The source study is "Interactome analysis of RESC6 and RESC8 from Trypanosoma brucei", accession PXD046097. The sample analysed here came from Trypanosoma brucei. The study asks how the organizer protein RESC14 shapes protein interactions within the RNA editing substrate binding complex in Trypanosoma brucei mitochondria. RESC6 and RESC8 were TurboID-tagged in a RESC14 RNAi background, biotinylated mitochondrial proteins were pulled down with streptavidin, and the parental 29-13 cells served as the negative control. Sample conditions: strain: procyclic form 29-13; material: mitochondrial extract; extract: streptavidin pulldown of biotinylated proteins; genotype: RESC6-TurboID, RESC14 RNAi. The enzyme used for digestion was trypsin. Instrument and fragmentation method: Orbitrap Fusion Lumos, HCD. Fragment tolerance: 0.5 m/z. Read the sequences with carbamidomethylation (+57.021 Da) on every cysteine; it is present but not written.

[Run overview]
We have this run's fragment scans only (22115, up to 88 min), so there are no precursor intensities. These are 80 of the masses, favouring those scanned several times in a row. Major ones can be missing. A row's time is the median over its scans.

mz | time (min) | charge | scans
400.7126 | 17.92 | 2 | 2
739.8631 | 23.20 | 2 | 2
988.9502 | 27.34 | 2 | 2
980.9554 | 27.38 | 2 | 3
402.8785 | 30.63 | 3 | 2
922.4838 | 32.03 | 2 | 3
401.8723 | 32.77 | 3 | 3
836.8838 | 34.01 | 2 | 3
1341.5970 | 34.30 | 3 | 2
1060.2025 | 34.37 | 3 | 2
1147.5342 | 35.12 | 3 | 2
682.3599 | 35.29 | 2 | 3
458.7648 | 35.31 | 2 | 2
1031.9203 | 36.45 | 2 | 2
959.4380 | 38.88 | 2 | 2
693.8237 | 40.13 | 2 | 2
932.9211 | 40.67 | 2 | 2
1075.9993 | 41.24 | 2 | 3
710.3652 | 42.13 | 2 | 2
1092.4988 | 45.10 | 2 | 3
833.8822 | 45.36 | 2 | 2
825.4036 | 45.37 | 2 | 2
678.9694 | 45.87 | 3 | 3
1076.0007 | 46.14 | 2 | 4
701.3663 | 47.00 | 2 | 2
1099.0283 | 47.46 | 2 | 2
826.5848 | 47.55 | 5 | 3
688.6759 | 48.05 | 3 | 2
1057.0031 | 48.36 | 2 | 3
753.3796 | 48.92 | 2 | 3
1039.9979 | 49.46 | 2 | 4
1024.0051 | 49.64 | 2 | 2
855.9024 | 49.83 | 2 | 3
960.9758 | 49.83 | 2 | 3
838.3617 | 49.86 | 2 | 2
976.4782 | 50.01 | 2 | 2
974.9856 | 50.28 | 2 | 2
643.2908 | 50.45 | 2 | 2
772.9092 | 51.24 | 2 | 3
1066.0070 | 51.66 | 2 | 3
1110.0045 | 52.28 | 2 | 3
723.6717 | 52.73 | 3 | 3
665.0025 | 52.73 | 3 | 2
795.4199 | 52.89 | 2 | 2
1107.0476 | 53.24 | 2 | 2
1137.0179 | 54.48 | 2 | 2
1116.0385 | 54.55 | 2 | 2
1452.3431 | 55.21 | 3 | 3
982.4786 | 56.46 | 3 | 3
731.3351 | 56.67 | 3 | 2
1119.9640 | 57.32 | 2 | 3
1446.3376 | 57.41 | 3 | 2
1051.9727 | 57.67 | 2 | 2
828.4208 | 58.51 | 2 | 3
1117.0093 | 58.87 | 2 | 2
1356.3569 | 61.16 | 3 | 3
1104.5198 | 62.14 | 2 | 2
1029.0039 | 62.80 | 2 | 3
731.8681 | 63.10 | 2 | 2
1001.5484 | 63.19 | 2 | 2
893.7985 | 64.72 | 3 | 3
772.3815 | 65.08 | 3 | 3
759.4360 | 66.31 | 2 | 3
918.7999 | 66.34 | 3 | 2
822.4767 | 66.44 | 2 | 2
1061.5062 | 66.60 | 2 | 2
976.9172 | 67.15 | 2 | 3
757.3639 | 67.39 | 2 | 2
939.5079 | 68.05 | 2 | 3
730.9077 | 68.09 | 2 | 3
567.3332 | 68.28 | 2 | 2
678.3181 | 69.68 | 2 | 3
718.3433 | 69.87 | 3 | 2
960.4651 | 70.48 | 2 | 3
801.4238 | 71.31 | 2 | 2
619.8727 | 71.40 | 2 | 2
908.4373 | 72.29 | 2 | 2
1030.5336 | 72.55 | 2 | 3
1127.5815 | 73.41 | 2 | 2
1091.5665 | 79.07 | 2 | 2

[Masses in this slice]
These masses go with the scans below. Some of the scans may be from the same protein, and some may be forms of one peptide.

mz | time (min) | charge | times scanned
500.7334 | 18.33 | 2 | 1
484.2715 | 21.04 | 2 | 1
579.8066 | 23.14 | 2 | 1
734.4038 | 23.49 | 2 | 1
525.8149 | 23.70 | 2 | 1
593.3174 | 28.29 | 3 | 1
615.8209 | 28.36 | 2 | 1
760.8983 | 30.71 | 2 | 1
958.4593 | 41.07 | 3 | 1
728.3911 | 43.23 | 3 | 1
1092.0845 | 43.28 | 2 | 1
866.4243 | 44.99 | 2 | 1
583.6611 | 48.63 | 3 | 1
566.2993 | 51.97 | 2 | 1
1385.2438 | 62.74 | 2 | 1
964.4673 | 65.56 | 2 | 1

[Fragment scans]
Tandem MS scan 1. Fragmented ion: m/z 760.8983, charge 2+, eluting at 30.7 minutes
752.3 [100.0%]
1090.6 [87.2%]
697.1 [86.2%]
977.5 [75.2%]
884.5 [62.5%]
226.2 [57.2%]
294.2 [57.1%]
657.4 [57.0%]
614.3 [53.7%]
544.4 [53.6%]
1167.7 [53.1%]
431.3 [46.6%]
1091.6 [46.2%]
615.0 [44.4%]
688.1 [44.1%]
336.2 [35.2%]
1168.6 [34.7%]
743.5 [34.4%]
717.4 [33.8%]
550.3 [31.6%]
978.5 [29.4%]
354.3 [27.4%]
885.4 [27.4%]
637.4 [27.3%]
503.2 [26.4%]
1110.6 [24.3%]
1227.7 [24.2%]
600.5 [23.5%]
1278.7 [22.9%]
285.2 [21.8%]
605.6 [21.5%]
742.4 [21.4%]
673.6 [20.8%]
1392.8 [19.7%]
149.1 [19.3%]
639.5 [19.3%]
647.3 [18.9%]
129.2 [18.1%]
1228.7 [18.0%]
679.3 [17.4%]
Proposed peptide: KPQGPEPGADIHFK
Assignment confidence: near certain, 99%
Protein: Chaperone protein DNAJ, putative (Tb09.211.0330, Q38EC6)
Explained peaks:
ion	m/z
precursor-H2O²⁺	752.3
b11	1090.6
y13²⁺	697.1
b10	977.5
y8	884.5
b2	226.2
y2	294.2
b12²⁺	614.3
y4	544.4
y11	1167.7
y3	431.3
b11+i	1091.6
b13²⁺ or y13-H2O²⁺	688.1
b3-H2O	336.2
y11+i	1168.6
b7-NH3	717.4
b10+i	978.5
b3	354.3
y8+i	885.4
b6	637.4
y10	1110.6
b12	1227.7
y12-NH3	1278.7
y13	1392.8
y12-H2O²⁺	639.5
y1-H2O	129.2
b12+i	1228.7

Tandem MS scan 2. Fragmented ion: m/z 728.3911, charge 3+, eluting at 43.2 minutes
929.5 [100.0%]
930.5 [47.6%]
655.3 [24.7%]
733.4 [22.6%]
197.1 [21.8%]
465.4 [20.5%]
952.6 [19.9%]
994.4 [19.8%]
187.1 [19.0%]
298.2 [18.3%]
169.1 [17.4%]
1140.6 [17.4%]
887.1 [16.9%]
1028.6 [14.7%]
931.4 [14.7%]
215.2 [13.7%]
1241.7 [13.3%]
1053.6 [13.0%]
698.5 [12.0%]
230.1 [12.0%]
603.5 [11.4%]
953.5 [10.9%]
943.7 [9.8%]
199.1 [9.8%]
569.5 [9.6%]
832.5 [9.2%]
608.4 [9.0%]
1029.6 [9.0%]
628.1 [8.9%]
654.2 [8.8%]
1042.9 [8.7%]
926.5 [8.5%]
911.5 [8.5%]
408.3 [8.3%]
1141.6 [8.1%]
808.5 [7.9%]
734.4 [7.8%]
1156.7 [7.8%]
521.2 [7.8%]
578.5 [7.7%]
Proposed peptide: VPTLTGEVETKVPVGTQQGDK
Assignment confidence: near certain, 99%
Protein: Chaperone protein DNAJ, putative (Tb09.211.0330, Q38EC6)
Explained peaks:
ion	m/z
y9	929.5
y9+i	930.5
y7	733.4
b2	197.1
y9²⁺	465.4
b19-H2O²⁺	952.6
y19²⁺	994.4
b3	298.2
a2	169.1
y17²⁺	887.1
y10	1028.6
b7	698.5
y18²⁺	943.7
b11-H2O²⁺ or b6	569.5
y8	832.5
y10+i	1029.6
b12²⁺	628.1
y20²⁺	1042.9
b9	926.5
y9-H2O	911.5
y7+i	734.4
y11	1156.7
b11²⁺	578.5

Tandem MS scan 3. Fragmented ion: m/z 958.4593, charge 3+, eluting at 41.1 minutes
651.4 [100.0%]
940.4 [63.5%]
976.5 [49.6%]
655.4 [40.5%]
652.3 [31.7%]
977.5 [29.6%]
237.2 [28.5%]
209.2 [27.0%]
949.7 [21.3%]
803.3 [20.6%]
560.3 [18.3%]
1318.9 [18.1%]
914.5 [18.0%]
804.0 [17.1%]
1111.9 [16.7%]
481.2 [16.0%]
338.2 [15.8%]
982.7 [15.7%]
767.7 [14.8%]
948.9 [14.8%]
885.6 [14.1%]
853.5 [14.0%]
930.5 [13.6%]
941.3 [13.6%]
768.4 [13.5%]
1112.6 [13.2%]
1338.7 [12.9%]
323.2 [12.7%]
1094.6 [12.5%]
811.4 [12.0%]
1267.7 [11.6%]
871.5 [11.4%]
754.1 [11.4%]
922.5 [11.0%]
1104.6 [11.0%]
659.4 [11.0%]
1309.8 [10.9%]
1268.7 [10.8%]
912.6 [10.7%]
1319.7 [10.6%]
Proposed peptide: HVDESHFLTTTHEAYKPIDPSEYR selected as M+1
Assignment confidence: toss-up, 40%
Not ruled out: none of these - toss-up, 60%
Protein: Microtubule-associated protein 2 (Tb10.v4.0052, Q4FKN8), if the peptide is right
Explained peaks:
ion	m/z
y5	651.4
y8	976.5
y5+i	652.3
y8+i	977.5
b2	237.2
a2	209.2
b14²⁺ or y13²⁺	803.3
y22²⁺	1318.9
b19²⁺	1111.9
b4	481.2
y2	338.2
b16²⁺	948.9
y14²⁺	853.5
y11	1338.7
y10	1267.7
y9	1104.6
y22-H2O²⁺	1309.8
y23³⁺	912.6

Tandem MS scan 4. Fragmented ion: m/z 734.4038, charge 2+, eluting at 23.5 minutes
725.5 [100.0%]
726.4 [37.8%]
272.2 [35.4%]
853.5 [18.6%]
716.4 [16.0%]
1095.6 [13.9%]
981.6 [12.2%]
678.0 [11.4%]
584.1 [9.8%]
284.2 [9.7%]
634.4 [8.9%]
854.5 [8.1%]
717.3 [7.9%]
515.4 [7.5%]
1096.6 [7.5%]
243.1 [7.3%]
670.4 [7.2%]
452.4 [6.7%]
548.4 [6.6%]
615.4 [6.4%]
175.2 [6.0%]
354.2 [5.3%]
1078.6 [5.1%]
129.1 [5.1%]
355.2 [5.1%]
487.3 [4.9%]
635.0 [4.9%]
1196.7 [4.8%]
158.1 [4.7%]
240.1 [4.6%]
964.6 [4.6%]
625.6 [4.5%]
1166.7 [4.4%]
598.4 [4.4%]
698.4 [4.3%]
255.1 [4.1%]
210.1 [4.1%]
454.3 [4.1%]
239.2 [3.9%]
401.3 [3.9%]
Proposed peptide: LSTANQKPINEPR
Assignment confidence: near certain, 99%
Protein: Nodulin-like domain-containing protein (Tb07.10C21.20, Q582K8)
Explained peaks:
ion	m/z
y2	272.2
y7	853.5
y9	1095.6
y8	981.6
y12²⁺	678.0
y10²⁺	584.1
b3-H2O	284.2
y11²⁺	634.4
y7+i	854.5
y4	515.4
y9+i	1096.6
y9²⁺	548.4
b6	615.4
y1	175.2
y6-H2O²⁺	354.2
y9-NH3	1078.6
b5	487.3
b11	1196.7
y1-NH3	158.1
y8-NH3	964.6
y10	1166.7
b6-NH3	598.4
y2-NH3	255.1
y3	401.3

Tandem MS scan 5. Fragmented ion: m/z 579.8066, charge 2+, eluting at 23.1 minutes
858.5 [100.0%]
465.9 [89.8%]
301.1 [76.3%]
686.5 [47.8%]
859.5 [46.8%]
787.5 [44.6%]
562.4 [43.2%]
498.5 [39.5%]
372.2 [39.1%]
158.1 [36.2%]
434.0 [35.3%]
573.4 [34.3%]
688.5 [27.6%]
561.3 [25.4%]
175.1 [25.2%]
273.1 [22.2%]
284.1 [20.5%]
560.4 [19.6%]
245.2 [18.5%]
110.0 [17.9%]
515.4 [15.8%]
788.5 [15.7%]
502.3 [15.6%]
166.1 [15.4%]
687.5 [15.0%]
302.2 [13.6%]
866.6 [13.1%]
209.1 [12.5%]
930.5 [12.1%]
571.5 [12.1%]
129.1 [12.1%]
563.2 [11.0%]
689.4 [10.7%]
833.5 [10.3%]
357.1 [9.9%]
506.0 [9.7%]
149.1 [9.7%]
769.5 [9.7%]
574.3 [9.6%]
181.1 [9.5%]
Proposed peptide: YHAVQGVAGTR
Assignment confidence: near certain, 99%
Protein: Uncharacterized protein (Tb08.29O9.64, Q580I0)
Explained peaks:
ion	m/z
y9	858.5
b2	301.1
y9+i	859.5
y8	787.5
y10²⁺	498.5
b3	372.2
y7	688.5
y1	175.1
a2	273.1
b2-NH3	284.1
y6	560.4
Imm-H	110.0
y8+i	788.5
b9-NH3	866.6
y7+i	689.4
y8-H2O	769.5

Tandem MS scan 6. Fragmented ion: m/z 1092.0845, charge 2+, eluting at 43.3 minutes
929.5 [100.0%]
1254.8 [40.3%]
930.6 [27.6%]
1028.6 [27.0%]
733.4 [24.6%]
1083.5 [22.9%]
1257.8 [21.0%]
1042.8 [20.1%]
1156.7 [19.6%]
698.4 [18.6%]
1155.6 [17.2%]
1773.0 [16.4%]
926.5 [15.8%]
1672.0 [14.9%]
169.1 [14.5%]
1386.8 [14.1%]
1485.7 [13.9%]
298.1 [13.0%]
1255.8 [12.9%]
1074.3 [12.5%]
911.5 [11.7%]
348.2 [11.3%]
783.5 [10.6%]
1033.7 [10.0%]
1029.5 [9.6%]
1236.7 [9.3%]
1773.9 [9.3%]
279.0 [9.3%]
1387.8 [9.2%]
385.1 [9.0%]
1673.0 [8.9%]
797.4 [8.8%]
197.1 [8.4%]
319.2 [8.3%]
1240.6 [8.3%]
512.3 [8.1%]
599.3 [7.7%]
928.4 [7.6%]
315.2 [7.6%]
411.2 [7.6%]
Same neutral mass as scan 2, in a different charge state and at about the same time. The peaks in common include scan 2's b3, b7, b9, y7, y9, y10, y11 and y20²⁺.
Proposed peptide: VPTLTGEVETKVPVGTQQGDK
Assignment confidence: near certain, 99%
Protein: Chaperone protein DNAJ, putative (Tb09.211.0330, Q38EC6)
Explained peaks:
ion	m/z
y9	929.5
b12	1254.8
y9+i	930.6
y10	1028.6
y7	733.4
precursor-H2O²⁺	1083.5
y12	1257.8
y20²⁺	1042.8
y11	1156.7
b7	698.4
b11	1155.6
y17	1773.0
b9	926.5
y16	1672.0
a2	169.1
y13	1386.8
y14	1485.7
b3	298.1
b12+i	1255.8
y9-H2O	911.5
y20-H2O²⁺	1033.7
y10+i	1029.5
b12-H2O	1236.7
y17+i	1773.9
y13+i	1387.8
y16+i	1673.0
b8	797.4
b2	197.1
y3	319.2
y12-NH3	1240.6
b5	512.3
b4	411.2

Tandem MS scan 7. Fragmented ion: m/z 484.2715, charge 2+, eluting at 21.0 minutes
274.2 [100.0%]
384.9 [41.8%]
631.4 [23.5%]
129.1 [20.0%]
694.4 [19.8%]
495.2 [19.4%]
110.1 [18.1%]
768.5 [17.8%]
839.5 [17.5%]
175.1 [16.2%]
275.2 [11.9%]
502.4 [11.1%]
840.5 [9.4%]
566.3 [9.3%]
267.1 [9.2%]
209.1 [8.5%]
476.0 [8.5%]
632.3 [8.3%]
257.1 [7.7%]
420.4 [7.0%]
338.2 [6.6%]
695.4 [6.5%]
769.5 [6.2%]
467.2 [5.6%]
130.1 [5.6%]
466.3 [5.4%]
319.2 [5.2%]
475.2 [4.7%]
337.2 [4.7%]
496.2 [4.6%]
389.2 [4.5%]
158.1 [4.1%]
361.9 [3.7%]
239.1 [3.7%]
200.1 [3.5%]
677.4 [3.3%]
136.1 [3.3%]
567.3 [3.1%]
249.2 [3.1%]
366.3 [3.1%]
Proposed peptide: KAHELDVR
Assignment confidence: near certain, 99%
Protein: 60S ribosomal protein L32, putative (Tb10.100.0155, Q38CL1)
Explained peaks:
ion	m/z
y2	274.2
y6²⁺	384.9
y5	631.4
b6	694.4
Imm-H	110.1
y6	768.5
y7	839.5
y1	175.1
y4	502.4
y7+i	840.5
y5+i	632.3
y2-NH3	257.1
y7²⁺	420.4
b6+i	695.4
y6+i	769.5
b4	466.3
b3-H2O	319.2
b3	337.2
y3	389.2
y1-NH3	158.1
b2	200.1
b6-NH3	677.4

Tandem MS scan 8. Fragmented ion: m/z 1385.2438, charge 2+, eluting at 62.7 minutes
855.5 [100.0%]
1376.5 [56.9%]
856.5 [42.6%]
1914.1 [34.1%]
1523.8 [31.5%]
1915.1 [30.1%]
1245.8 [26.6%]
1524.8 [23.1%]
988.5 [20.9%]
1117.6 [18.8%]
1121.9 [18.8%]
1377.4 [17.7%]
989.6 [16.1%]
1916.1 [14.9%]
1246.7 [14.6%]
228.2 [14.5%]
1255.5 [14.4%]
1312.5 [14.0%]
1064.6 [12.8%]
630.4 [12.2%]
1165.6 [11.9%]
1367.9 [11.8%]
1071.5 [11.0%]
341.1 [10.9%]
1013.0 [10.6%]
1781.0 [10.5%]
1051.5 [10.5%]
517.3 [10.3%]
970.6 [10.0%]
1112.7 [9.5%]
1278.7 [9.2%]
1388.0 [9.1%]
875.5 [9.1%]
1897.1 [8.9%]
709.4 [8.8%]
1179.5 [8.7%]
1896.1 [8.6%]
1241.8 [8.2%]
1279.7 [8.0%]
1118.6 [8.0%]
Proposed peptide: NLIADFAKDEKPLELTDPQLQELK selected as M+1
Assignment confidence: near certain, 99%
Protein: Chaperone protein DNAJ, putative (Tb09.211.0330, Q38EC6)
Explained peaks:
ion	m/z
y7	855.5
y7+i	856.5
b17	1914.1
y13	1523.8
b17+i	1915.1
b11	1245.8
y13+i	1524.8
b9	988.5
b10	1117.6
y19²⁺	1121.9
b9+i	989.6
b11+i	1246.7
b2	228.2
y5	630.4
y9	1071.5
b3	341.1
y17²⁺	1013.0
y15	1781.0
y4	517.3
y8 or b9-H2O	970.6
y19-H2O²⁺	1112.7
y16+i	1897.1
y20²⁺	1179.5
y16	1896.1
b10+i	1118.6

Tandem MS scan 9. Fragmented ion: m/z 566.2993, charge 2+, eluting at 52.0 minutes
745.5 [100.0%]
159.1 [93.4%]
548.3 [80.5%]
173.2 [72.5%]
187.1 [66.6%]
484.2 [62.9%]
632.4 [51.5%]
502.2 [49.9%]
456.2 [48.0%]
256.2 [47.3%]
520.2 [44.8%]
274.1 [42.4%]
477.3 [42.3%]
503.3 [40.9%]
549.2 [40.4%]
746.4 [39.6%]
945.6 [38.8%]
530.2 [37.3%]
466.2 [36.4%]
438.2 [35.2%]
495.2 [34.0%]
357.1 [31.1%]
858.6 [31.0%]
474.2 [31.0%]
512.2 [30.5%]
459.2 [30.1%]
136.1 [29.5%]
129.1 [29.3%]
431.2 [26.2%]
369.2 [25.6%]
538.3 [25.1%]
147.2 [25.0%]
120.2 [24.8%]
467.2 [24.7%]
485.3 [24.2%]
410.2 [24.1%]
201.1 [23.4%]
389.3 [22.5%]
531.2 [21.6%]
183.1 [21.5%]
Proposed peptide: DASLLENLEK
Assignment confidence: near certain, 99%
Protein: 3-oxoacyl-[acyl-carrier-protein] reductase (Tb10.389.1850, Q389E9)
Explained peaks:
ion	m/z
y6	745.5
a2	159.1
b2	187.1
y5	632.4
b3-H2O	256.2
b3	274.1
y6+i	746.4
y8	945.6
y7	858.6
y1-H2O	129.1
b4-H2O	369.2
y1	147.2
y3	389.3

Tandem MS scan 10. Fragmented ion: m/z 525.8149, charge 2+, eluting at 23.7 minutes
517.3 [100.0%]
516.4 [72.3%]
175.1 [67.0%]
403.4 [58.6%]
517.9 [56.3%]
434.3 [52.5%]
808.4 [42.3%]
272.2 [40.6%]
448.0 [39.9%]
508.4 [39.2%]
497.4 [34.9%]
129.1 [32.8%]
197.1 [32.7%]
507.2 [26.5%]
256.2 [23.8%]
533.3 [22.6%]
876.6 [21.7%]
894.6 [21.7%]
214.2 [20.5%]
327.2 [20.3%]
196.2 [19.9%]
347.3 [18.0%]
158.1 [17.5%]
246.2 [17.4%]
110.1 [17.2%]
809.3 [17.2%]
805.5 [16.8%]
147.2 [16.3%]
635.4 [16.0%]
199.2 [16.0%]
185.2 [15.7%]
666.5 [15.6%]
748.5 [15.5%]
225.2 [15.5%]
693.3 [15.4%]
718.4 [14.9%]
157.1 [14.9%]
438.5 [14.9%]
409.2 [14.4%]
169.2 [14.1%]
Proposed peptide: RVEHILQR
Assignment confidence: near certain, 98%
Protein: Uncharacterized protein (Tb09.211.1360, Q38E19)
Explained peaks:
ion	m/z
precursor-H2O²⁺	516.4
y1	175.1
y7²⁺	448.0
a1	129.1
b2	256.2
b7	876.6
y7	894.6
y1-NH3	158.1
Imm-H	110.1
b5	635.4
y5	666.5
b6	748.5
y1-H2O	157.1

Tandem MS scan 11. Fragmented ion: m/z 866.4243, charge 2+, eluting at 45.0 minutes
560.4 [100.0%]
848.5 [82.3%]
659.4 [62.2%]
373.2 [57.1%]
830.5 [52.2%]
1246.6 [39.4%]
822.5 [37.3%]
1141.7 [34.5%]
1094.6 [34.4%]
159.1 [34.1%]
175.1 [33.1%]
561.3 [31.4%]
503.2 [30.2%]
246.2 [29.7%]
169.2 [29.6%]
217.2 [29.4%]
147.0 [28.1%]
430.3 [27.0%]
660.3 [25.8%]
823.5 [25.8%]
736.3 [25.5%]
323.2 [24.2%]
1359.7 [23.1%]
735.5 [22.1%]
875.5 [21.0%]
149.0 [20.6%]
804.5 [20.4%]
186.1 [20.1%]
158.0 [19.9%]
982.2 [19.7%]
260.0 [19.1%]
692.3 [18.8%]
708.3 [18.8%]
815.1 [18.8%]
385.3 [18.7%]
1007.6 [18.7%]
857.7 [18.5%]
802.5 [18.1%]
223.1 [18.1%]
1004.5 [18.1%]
Proposed peptide: LMQIENEENHSLFK
Assignment confidence: toss-up, 60%
Not ruled out: none of these - toss-up, 40%
Protein: Trichohyalin-plectin-homology domain-containing protein (Tb11.01.2800, Q383H7), if the peptide is right
Explained peaks:
ion	m/z
b3	373.2
y10	1246.6
a2	217.2
y1	147.0
y11	1359.7
y12-H2O²⁺	735.5
precursor-H2O²⁺	857.7

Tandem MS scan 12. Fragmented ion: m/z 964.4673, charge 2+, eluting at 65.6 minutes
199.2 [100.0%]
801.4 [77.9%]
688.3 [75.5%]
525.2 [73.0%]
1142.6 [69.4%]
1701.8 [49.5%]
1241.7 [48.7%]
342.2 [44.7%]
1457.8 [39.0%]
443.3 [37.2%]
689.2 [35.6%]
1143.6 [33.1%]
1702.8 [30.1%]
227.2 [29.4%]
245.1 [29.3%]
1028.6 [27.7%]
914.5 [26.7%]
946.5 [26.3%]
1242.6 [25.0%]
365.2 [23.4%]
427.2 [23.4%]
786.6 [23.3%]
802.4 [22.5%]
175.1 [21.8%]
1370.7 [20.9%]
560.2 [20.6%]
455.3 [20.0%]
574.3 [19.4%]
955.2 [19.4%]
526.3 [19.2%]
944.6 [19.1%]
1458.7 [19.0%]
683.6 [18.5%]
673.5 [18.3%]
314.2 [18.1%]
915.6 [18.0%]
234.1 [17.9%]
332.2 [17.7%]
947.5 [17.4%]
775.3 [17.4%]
Proposed peptide: IIDESEVNNILYCMSK
Assignment confidence: near certain, 99%
Protein: RNA uridylyltransferase (Tb10.100.0050, Q38CM2)
Explained peaks:
ion	m/z
a2	199.2
y6	801.4
y5	688.3
y4	525.2
y9	1142.6
y14	1701.8
y10	1241.7
b3	342.2
y12	1457.8
a4	443.3
y5+i	689.2
y9+i	1143.6
y14+i	1702.8
b2	227.2
y8	1028.6
y7	914.5
y10+i	1242.6
y3	365.2
b7	786.6
y6+i	802.4
y11	1370.7
y4+i	526.3
y12+i	1458.7
a3	314.2
y7+i	915.6
y2	234.1

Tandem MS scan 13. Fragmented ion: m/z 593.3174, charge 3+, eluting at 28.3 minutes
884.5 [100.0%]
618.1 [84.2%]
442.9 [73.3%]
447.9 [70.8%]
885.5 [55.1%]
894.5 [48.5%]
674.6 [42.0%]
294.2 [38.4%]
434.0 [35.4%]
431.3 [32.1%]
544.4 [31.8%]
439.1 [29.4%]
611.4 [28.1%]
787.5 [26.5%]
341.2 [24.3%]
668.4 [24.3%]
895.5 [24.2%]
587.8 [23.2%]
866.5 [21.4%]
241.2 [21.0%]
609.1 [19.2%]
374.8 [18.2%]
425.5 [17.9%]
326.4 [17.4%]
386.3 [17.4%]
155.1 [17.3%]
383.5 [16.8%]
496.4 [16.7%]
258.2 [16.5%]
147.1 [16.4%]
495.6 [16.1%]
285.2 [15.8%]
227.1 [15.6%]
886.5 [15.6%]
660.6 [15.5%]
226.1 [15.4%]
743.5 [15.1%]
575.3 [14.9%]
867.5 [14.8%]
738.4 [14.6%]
Relative to scan 1, the neutral mass is about 257.15 Da heavier. Shared peaks include scan 1's y2, y3, y4 and y8. Shifted by that mass: that scan's b3 to 611.4 (b5 here), b6 to 894.5 (b8 here).
Proposed peptide: TRKPQGPEPGADIHFK
Assignment confidence: near certain, 99%
Protein: Chaperone protein DNAJ, putative (Tb09.211.0330, Q38EC6)
Explained peaks:
ion	m/z
y8	884.5
b12²⁺	618.1
y8²⁺	442.9
b8²⁺	447.9
y8+i	885.5
b8	894.5
b13²⁺	674.6
y2	294.2
y8-H2O²⁺	434.0
y3	431.3
y4	544.4
b5	611.4
y7	787.5
b6	668.4
b8+i	895.5
y8-H2O or a8	866.5
b2-NH3	241.2
b3	386.3
b7²⁺	383.5
b9²⁺	496.4
b2	258.2
y1	147.1
y11-H2O²⁺	575.3

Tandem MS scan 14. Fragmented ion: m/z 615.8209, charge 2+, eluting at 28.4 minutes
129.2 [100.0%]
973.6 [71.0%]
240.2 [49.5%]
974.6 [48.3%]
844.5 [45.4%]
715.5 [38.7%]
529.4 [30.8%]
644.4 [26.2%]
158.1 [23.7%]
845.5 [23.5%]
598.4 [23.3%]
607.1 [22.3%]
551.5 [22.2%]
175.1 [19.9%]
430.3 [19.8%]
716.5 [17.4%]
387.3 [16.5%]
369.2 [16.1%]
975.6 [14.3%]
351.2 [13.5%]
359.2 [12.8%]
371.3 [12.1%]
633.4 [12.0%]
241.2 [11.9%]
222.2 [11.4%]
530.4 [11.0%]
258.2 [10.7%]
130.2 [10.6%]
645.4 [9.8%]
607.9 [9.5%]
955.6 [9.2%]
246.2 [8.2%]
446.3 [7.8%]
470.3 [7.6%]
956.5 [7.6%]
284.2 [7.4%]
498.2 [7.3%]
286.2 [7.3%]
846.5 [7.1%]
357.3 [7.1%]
Proposed peptide: EKEEADVAALR
Assignment confidence: near certain, 99%
Protein: Trichohyalin-plectin-homology domain-containing protein (Tb11.01.2800, Q383H7)
Explained peaks:
ion	m/z
y9	973.6
b2-H2O	240.2
y9+i	974.6
y8	844.5
y7	715.5
y5	529.4
y6	644.4
y1-NH3	158.1
y8+i	845.5
precursor-H2O²⁺	607.1
y10²⁺	551.5
y1	175.1
y4	430.3
y7+i	716.5
b3	387.3
b3-H2O	369.2
y3 or a3	359.2
y5+i	530.4
b2	258.2
y6+i	645.4
y9-H2O	955.6
b4-H2O	498.2

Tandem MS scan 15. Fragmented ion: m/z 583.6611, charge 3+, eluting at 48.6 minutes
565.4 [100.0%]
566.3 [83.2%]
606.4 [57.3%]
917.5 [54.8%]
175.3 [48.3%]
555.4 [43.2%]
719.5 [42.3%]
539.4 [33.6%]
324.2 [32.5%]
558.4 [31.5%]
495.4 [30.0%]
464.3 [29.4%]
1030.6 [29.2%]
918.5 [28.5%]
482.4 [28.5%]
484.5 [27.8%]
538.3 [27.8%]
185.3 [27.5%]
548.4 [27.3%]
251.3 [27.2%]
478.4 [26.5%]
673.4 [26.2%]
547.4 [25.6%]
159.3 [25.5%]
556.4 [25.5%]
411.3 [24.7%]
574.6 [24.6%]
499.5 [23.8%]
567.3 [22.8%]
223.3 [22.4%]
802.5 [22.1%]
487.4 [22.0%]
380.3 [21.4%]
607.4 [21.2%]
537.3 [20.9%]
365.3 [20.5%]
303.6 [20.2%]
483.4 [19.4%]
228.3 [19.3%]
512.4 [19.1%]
Proposed peptide: HINLQILDEDAALKR
Assignment confidence: near certain, 99%
Protein: Trichohyalin-plectin-homology domain-containing protein (Tb11.01.2800, Q383H7)
Explained peaks:
ion	m/z
b5	606.4
y8	917.5
y1	175.3
b6	719.5
y5	558.4
y9	1030.6
y8+i	918.5
b2	251.3
b4	478.4
y6	673.4
y7	802.5
y4	487.4
b5+i	607.4
b3	365.3

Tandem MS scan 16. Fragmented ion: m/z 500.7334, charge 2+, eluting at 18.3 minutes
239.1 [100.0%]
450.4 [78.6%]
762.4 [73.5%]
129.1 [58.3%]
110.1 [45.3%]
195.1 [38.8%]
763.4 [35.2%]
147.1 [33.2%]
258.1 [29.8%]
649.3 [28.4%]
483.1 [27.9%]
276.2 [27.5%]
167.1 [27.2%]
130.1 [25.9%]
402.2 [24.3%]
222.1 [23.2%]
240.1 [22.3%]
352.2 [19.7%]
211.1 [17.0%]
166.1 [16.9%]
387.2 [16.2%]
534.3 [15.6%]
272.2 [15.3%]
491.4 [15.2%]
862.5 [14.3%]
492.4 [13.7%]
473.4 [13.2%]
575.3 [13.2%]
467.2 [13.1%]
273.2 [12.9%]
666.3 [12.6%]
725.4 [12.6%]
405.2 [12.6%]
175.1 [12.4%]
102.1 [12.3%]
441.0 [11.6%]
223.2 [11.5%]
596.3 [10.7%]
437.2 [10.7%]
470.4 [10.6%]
Proposed peptide: THLDEEEK
Assignment confidence: near certain, 99%
Protein: Nodulin-like domain-containing protein (Tb07.10C21.20, Q582K8)
Explained peaks:
ion	m/z
b2	239.1
y7²⁺	450.4
y6	762.4
y1-H2O	129.1
Imm-H	110.1
y6+i	763.4
y1	147.1
y2-H2O	258.1
y5	649.3
y2	276.2
b3	352.2
a2	211.1
y3-H2O	387.2
y4	534.3
b4	467.2
b6	725.4
y3	405.2
b5	596.3

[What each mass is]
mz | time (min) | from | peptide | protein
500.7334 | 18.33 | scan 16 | THLDEEEK | Tb07.10C21.20
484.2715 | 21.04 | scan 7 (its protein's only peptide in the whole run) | KAHELDVR | 60S ribosomal protein L32, putative (Q38CL1) (rests on one peptide)
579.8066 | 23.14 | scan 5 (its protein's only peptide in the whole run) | YHAVQGVAGTR | Tb08.29O9.64 (rests on one peptide)
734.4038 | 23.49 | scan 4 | LSTANQKPINEPR | Tb07.10C21.20
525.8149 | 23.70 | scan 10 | RVEHILQR | Uncharacterized protein (Q38E19)
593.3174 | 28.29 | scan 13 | TRKPQGPEPGADIHFK | Chaperone protein DNAJ, putative (Q38EC6)
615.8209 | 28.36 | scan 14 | EKEEADVAALR | Trichohyalin-plectin-homology domain-containing protein (Q383H7)
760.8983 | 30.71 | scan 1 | KPQGPEPGADIHFK | Chaperone protein DNAJ, putative (Q38EC6)
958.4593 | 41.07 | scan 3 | HVDESHFLTTTHEAYKPIDPSEYR selected as M+1 (only a guess) | Microtubule-associated protein 2 (Q4FKN8), if the peptide is right
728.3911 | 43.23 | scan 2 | VPTLTGEVETKVPVGTQQGDK | Chaperone protein DNAJ, putative (Q38EC6)
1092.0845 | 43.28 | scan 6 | VPTLTGEVETKVPVGTQQGDK | Chaperone protein DNAJ, putative (Q38EC6)
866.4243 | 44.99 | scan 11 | LMQIENEENHSLFK (uncertain) | Trichohyalin-plectin-homology domain-containing protein (Q383H7), if the peptide is right
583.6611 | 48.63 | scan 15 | HINLQILDEDAALKR | Trichohyalin-plectin-homology domain-containing protein (Q383H7)
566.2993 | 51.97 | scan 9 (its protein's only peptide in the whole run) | DASLLENLEK | 3-oxoacyl-[acyl-carrier-protein] reductase (Q389E9) (rests on one peptide)
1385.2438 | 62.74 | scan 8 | NLIADFAKDEKPLELTDPQLQELK selected as M+1 | Chaperone protein DNAJ, putative (Q38EC6)
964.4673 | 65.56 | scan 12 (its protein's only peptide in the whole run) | IIDESEVNNILYCMSK | RNA uridylyltransferase (Q38CM2) (rests on one peptide)

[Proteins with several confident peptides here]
- Scans 1, 2, 6, 8 and 13: 4 peptides of Chaperone protein DNAJ, putative (Tb09.211.0330, Q38EC6). These scans cover residues 68-83, 245-265 and 302-325 of its 334 residues.
- Scans 4 and 16: 2 peptides of Nodulin-like domain-containing protein (Tb07.10C21.20, Q582K8). These scans cover residues 13-25 and 218-225 of its 596 residues.
- Scans 14 and 15: 2 peptides of Trichohyalin-plectin-homology domain-containing protein (Tb11.01.2800, Q383H7). These scans cover residues 90-104 and 185-195 of its 348 residues. Scan 11 may belong here too.